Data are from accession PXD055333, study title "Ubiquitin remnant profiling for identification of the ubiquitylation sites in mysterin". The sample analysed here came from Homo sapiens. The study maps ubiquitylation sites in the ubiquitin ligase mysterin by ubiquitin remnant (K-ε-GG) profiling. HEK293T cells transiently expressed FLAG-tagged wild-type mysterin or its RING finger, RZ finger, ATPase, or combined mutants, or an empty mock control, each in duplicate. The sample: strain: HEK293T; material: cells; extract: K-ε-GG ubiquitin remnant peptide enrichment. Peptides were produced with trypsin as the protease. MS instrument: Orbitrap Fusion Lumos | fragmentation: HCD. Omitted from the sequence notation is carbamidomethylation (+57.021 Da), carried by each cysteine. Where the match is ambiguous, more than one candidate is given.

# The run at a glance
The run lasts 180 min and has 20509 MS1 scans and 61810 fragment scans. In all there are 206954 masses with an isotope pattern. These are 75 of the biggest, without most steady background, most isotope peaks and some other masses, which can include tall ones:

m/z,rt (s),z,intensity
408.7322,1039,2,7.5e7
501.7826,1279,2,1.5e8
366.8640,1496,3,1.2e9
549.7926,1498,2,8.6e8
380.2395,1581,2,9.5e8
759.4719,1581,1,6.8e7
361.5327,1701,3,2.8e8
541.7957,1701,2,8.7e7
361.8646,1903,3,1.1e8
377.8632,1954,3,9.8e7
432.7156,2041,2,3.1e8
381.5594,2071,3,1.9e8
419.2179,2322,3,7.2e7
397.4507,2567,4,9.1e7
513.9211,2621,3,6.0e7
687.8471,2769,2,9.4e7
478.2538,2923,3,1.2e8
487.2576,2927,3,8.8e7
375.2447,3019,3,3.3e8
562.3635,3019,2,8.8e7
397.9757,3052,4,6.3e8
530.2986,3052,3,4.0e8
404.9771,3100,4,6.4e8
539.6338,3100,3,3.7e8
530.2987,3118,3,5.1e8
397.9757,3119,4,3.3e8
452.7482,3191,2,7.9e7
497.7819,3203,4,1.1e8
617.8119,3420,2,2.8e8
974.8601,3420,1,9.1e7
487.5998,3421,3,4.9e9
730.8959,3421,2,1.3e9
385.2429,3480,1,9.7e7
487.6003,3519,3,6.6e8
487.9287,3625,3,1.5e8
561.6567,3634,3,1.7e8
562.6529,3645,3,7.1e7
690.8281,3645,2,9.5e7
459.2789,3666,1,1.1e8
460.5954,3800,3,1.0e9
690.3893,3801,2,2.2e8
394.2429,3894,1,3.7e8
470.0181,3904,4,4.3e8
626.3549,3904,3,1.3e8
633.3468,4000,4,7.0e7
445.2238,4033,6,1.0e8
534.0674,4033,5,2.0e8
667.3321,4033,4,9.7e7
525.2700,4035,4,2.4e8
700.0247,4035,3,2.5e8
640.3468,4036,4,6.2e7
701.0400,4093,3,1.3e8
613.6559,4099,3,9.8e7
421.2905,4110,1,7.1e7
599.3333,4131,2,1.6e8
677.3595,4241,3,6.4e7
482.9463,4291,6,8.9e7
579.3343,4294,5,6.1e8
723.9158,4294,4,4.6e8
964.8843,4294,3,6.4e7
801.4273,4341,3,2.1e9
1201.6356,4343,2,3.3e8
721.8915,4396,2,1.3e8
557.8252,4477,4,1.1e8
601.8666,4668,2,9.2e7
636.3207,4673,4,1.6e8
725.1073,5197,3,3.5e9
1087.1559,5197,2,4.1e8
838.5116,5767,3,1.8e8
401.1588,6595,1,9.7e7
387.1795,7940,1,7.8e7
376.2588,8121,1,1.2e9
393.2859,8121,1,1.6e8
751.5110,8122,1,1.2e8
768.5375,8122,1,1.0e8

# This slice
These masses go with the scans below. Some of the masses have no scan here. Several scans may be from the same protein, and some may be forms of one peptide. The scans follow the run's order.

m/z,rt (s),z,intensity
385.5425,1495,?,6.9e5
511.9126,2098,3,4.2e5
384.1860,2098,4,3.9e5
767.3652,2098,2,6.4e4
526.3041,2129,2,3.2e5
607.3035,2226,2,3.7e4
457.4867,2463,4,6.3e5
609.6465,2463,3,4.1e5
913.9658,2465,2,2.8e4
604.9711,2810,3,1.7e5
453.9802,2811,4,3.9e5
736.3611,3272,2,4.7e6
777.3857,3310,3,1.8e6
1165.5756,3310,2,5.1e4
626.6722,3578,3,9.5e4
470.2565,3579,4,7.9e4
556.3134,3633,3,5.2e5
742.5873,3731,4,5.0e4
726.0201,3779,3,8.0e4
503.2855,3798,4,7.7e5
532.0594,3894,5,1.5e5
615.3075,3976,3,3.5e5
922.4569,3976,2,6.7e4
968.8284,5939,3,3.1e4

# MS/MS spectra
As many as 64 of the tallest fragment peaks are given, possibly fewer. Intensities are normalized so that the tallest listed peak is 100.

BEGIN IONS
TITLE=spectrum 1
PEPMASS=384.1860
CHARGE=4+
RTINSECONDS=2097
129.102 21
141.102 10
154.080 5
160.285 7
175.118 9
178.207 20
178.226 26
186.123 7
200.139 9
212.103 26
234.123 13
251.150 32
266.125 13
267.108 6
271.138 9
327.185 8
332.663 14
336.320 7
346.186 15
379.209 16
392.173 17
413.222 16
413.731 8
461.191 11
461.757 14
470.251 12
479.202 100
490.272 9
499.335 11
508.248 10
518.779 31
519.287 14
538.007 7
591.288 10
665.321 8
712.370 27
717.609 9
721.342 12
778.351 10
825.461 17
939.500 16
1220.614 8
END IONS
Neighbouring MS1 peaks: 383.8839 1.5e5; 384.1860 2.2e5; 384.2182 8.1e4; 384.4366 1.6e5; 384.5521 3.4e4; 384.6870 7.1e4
Marked peaks: y_1 +R at 175.118, y_3 +GC at 392.173, y_4 +S at 479.202, y_5 +K(gg) at 721.342, y_6 +G at 778.351, b_2 +IH at 251.150, b_3 +Q at 379.209, b_4 +E at 508.248, y_4-H2O at 461.191, b_5-H2O at 591.288
Hits: {"IHQETFGK(gg)SGCR": "high"}

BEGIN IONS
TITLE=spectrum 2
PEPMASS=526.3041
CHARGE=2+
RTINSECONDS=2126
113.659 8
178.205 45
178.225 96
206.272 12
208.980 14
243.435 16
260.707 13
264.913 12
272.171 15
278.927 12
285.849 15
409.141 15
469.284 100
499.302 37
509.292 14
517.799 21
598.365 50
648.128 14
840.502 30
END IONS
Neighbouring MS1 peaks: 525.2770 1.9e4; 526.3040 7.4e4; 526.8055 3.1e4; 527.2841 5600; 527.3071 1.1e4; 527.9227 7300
Marked peaks: y_2 +PR at 272.171, y_4 +LN at 499.302, y_5 +V at 598.365, y_6 +K(gg) at 840.502, y_7^2 +P at 469.284
Hits: {"NPK(gg)VLNPR": "high"}

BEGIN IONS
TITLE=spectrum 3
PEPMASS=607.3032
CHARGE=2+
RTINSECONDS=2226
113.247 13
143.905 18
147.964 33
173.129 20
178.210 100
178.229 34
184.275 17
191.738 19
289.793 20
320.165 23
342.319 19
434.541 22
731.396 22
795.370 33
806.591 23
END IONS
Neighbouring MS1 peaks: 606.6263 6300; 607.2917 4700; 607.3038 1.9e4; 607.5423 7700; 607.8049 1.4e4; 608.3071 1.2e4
Marked peaks: y_6 at 795.370, b_3 +AFT at 320.165
Hits: {"AFTVSM(ox)K(gg)GSR": "low"}

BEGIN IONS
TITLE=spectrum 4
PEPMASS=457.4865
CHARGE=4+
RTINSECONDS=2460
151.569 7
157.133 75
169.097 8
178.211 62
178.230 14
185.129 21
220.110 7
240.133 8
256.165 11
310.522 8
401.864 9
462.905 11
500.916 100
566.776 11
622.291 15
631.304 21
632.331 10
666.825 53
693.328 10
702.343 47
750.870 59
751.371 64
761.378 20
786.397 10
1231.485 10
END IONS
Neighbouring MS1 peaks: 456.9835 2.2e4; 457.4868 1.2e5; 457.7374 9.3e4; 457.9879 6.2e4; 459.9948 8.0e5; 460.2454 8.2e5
Marked peaks: y_5 at 632.331, y_6 +E at 761.378, y_8^2 +EK(gg) at 566.776, y_9^2 +E at 631.304, y_10^2 +A at 666.825, y_11^2 +A at 702.343, y_12^2 +P at 750.870, y_12^3 at 500.916, y_13^2 +A at 786.397, b_2 +AL at 185.129, b_3 +A at 256.165, y_9-H2O^2 at 622.291, y_11-H2O^2 at 693.328, a_2 at 157.133, int AP at 169.097, int AAP at 240.133, y_12^2 iso1 at 751.371
Hits: {"ALAAPAAEEK(gg)EEAREK": "high"}

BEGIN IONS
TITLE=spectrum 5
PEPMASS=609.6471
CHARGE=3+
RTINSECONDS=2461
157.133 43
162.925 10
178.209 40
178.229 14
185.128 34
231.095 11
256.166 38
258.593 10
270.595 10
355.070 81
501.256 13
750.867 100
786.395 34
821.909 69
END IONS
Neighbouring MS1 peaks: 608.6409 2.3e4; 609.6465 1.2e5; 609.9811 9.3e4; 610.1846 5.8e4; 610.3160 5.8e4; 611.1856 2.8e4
The same neutral mass as scan 4, in a different charge state and at about the same time. Shared peaks include that scan's b_2, b_3, y_12^2 and y_13^2.
Marked peaks: y_12^2 at 750.867, y_13^2 +A at 786.395, y_14^2 +A at 821.909, b_2 +AL at 185.128, b_3 +A at 256.166, a_2 at 157.133
Hits: {"ALAAPAAEEK(gg)EEAREK": "low"}

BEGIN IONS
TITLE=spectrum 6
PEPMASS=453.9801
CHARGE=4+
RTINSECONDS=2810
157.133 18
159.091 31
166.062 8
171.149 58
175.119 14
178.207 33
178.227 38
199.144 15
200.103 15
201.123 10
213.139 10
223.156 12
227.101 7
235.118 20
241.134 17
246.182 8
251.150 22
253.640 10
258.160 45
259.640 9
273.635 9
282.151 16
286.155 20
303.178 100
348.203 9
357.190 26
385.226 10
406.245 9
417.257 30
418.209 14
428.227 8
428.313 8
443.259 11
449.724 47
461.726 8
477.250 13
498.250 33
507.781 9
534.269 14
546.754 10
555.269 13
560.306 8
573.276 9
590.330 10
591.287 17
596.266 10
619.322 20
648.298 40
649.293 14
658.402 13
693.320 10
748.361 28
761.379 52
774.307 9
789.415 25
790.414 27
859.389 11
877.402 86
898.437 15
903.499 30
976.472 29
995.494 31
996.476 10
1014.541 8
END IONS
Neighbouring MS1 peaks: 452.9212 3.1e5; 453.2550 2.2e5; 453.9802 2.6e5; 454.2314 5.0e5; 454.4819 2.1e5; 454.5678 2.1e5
Marked peaks: y_1 +R at 175.119, y_2 +Q at 303.178, y_3 +D at 418.209, y_5 +TE at 648.298, y_6 +L at 761.379, y_7 +H at 898.437, y_7^2 at 449.724, y_8 +P at 995.494, y_8^2 at 498.250, y_9^2 +N at 555.269, b_3 +GGK(gg) at 357.190, b_5 +YA at 591.287, y_2-NH3 at 286.155, y_9-NH3^2 at 546.754, b_5-H2O at 573.276, int PHL at 348.203, int K(gg)YA at 477.250, int GK(gg)YA at 534.269, int K(gg)YAI at 590.330, int PHLTED at 693.320
Hits: {"GGK(gg)YAINPHLTEDQR": "high"}

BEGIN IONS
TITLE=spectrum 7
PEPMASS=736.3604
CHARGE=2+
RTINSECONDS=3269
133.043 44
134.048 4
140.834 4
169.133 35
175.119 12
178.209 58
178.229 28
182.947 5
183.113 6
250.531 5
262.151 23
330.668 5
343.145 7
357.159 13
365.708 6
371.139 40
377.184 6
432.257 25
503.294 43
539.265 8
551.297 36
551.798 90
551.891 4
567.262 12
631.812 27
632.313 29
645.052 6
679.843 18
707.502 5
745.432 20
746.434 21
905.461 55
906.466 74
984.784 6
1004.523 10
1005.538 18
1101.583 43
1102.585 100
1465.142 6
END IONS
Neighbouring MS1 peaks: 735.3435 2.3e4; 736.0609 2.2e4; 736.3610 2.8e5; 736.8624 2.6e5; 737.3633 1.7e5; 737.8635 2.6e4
Marked peaks: y_1 +R at 175.119, y_2 +S at 262.151, y_4 +GI at 432.257, y_5 +A at 503.294, y_6 +K(gg) at 745.432, y_7 +C at 905.461, y_8 +V at 1004.523, y_9 +P at 1101.583, y_9^2 at 551.297, b_3 +(pyro)-QVC at 371.139, b_5 +PV at 567.262, a_2 at 183.113, a_3 at 343.145, a_5 at 539.265, int VCP at 357.159, immonium C(cam) at 133.043
Hits: {"(pyro)-QVCPVCK(gg)AGISR": "high"}

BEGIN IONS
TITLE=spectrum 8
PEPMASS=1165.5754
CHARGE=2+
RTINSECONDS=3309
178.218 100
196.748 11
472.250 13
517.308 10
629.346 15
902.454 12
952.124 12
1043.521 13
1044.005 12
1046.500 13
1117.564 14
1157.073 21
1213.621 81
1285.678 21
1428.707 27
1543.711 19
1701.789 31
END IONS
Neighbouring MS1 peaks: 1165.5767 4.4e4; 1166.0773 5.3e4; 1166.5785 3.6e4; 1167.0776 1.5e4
Marked peaks: y_4 at 517.308, y_12 at 1213.621, y_15 +GSA at 1428.707, y_16 +D at 1543.711, y_18 +SA at 1701.789, y_21^2 +AAK(gg) at 1043.521, b_5 at 629.346, b_8 +SAD at 902.454, b_10 +GS at 1046.500, precursor-NH3^2 at 1157.073, int AAK(gg)S at 472.250
Hits: {"MLAAK(gg)SADGSAPAGEGEGVTLQR": "fairly high"}

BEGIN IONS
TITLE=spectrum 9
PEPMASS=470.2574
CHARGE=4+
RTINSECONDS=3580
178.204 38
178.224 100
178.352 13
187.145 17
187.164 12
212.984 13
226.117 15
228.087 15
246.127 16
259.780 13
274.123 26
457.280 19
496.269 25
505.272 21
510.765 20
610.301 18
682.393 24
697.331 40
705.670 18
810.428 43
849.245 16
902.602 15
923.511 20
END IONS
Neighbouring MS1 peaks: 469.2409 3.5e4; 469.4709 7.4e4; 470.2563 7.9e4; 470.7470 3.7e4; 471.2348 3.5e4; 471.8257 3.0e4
Marked peaks: y_4 at 496.269, y_7 +LSN at 810.428, y_8 +L at 923.511, b_3 +K(gg)TL at 457.280, b_5 +PQ at 682.393
Hits: {"K(gg)TLPQICLLSNPHSR": "high"}

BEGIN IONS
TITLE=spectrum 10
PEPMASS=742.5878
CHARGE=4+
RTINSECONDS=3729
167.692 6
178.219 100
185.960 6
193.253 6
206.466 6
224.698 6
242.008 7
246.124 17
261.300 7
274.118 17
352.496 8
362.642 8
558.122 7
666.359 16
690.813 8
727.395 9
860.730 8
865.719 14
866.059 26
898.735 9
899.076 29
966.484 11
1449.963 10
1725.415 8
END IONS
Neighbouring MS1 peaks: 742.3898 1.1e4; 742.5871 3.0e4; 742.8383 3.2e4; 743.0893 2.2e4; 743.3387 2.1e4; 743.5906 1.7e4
Marked peaks: y_6 at 666.359, y_23^3 at 865.719, y_24^3 +V at 898.735, b_2 +SW at 274.118, b_13^2 at 690.813, a_2 at 246.124, y_23^3 iso1 at 866.059
Hits: {"SWVGFSGGQHHTVCMDSEGK(gg)AYSLGR": "low"}

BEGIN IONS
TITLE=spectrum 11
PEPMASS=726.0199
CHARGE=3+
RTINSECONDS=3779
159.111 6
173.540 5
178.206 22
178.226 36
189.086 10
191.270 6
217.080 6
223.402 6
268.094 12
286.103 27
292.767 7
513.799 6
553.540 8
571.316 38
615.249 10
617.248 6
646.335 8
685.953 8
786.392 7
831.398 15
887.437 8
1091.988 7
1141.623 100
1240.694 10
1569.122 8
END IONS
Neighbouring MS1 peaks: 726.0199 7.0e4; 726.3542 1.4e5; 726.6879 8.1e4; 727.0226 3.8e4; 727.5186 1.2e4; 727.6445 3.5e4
Marked peaks: y_5 at 646.335, y_9 at 1141.623, y_9^2 at 571.316, y_10 +V at 1240.694, y_15^2 at 887.437, b_2 +DT at 217.080, b_3-H2O at 286.103, a_2 at 189.086
Hits: {"DTSVEGSEMVPGK(gg)VELQEK": "medium", "DTSVEGSEMVPGKVELQEK(gg)": "very low"}
Positional isomers that this scan does not fully resolve.

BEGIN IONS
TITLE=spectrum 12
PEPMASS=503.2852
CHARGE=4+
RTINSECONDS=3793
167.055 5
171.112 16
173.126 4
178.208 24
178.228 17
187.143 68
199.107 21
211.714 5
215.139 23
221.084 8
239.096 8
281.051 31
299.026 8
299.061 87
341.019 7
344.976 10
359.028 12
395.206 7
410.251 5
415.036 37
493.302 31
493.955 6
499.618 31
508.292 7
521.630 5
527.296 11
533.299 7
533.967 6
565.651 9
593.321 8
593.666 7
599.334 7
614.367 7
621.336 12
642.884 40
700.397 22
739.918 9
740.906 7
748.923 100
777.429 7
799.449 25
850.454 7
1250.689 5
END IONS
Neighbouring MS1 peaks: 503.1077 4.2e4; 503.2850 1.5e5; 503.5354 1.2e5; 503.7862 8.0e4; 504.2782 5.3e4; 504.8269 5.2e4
Marked peaks: y_8^2 at 493.302, y_9^2 +K(gg) at 614.367, y_10^2 +G at 642.884, y_11^2 +D at 700.397, y_12^2 +P at 748.923, y_12^3 at 499.618, y_13^2 +T at 799.449, y_13^3 at 533.299, y_14^3 +P at 565.651, y_15^3 +T at 599.334, b_2 +TL at 215.139, y_12-H2O^2 at 739.918, a_2 at 187.143, int TP-CO at 171.112, int TP at 199.107
Hits: {"TLTPTPDGK(gg)TMLRPVLR": "high"}

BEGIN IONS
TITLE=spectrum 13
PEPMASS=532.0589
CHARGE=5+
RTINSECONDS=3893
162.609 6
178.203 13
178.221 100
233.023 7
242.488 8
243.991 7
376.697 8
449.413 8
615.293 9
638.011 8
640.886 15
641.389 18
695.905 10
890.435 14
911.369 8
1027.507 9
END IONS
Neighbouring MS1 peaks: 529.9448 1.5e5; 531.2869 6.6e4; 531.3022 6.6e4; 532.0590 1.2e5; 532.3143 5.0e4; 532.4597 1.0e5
Marked peaks: y_7 at 890.435, y_8 +H at 1027.507, y_10^2 +SD at 615.293
Hits: {"NGDFHYK(gg)QIPISDHWSQNLSR": "low"}

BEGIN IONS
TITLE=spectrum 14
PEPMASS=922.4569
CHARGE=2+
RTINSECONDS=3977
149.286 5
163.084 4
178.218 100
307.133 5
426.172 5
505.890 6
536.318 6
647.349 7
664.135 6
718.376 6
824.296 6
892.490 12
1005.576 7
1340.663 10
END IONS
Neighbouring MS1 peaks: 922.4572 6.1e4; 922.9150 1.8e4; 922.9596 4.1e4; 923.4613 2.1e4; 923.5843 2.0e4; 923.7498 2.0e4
Marked peaks: y_3 +FK(gg)K at 536.318, y_6 +DLQ at 892.490, y_7 +I at 1005.576, y_10 +DGY at 1340.663, y_4-NH3 at 647.349
Hits: {"LSSTDDGYIDLQFK(gg)K": "fairly high"}

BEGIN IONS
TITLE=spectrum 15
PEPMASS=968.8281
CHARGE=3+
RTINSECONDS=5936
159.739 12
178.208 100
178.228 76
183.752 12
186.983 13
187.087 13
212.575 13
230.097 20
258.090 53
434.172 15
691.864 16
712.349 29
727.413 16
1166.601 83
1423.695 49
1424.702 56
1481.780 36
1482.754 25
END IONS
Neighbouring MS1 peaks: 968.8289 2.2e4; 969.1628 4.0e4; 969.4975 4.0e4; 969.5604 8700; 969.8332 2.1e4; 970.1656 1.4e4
Marked peaks: y_10 at 1166.601, y_12 +PC at 1423.695, y_12^2 at 712.349, b_12^2 at 691.864, b_13 +V at 1481.780, y_12 iso1 at 1424.702
Hits: {"LPILLK(gg)GTSDDDVPCPGYLFEEIAK": "low"}

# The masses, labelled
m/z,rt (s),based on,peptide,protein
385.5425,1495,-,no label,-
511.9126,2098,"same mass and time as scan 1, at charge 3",IHQETFGK(gg)SGCR,SF3B3
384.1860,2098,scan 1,IHQETFGK(gg)SGCR,SF3B3
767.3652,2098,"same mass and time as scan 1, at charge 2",IHQETFGK(gg)SGCR,SF3B3
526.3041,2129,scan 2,NPK(gg)VLNPR,NOB1
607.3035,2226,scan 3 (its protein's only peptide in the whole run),AFTVSM(ox)K(gg)GSR (uncertain),"NPC1, if the peptide is right (rests on one peptide)"
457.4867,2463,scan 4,ALAAPAAEEK(gg)EEAREK,SLC7A5
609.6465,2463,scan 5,ALAAPAAEEK(gg)EEAREK (uncertain),"SLC7A5, if the peptide is right"
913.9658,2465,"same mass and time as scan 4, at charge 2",ALAAPAAEEK(gg)EEAREK,SLC7A5
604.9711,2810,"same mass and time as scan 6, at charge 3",GGK(gg)YAINPHLTEDQR,NOB1
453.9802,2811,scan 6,GGK(gg)YAINPHLTEDQR,NOB1
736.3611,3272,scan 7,(pyro)-QVCPVCK(gg)AGISR,RNF185
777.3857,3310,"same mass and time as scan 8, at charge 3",MLAAK(gg)SADGSAPAGEGEGVTLQR,SLC7A5
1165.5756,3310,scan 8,MLAAK(gg)SADGSAPAGEGEGVTLQR,SLC7A5
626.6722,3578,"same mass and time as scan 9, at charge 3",K(gg)TLPQICLLSNPHSR,NGEF
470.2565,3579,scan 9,K(gg)TLPQICLLSNPHSR,NGEF
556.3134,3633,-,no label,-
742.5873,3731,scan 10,SWVGFSGGQHHTVCMDSEGK(gg)AYSLGR (uncertain),"RCC1, if the peptide is right"
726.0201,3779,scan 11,DTSVEGSEMVPGK(gg)VELQEK (site uncertain),RCC1
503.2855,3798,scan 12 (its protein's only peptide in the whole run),TLTPTPDGK(gg)TMLRPVLR,ARHGEF1 (rests on one peptide)
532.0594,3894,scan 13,NGDFHYK(gg)QIPISDHWSQNLSR (uncertain),"DUSP9, if the peptide is right"
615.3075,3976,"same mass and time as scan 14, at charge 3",LSSTDDGYIDLQFK(gg)K,TMEM230
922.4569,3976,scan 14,LSSTDDGYIDLQFK(gg)K,TMEM230
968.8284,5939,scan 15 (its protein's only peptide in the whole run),LPILLK(gg)GTSDDDVPCPGYLFEEIAK (uncertain),"TEPSIN, if the peptide is right (rests on one peptide)"

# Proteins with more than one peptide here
- Scans 2 and 6: 2 peptides of RNA-binding protein NOB1 (NOB1, Q9ULX3). These scans cover residues 313-320 and 331-345 of its 412 residues.
- Scans 4 and 8: 2 peptides of Large neutral amino acids transporter small subunit 1 (SLC7A5, Q01650). These scans cover residues 10-48 of its 507 residues. Scan 5 may belong here too.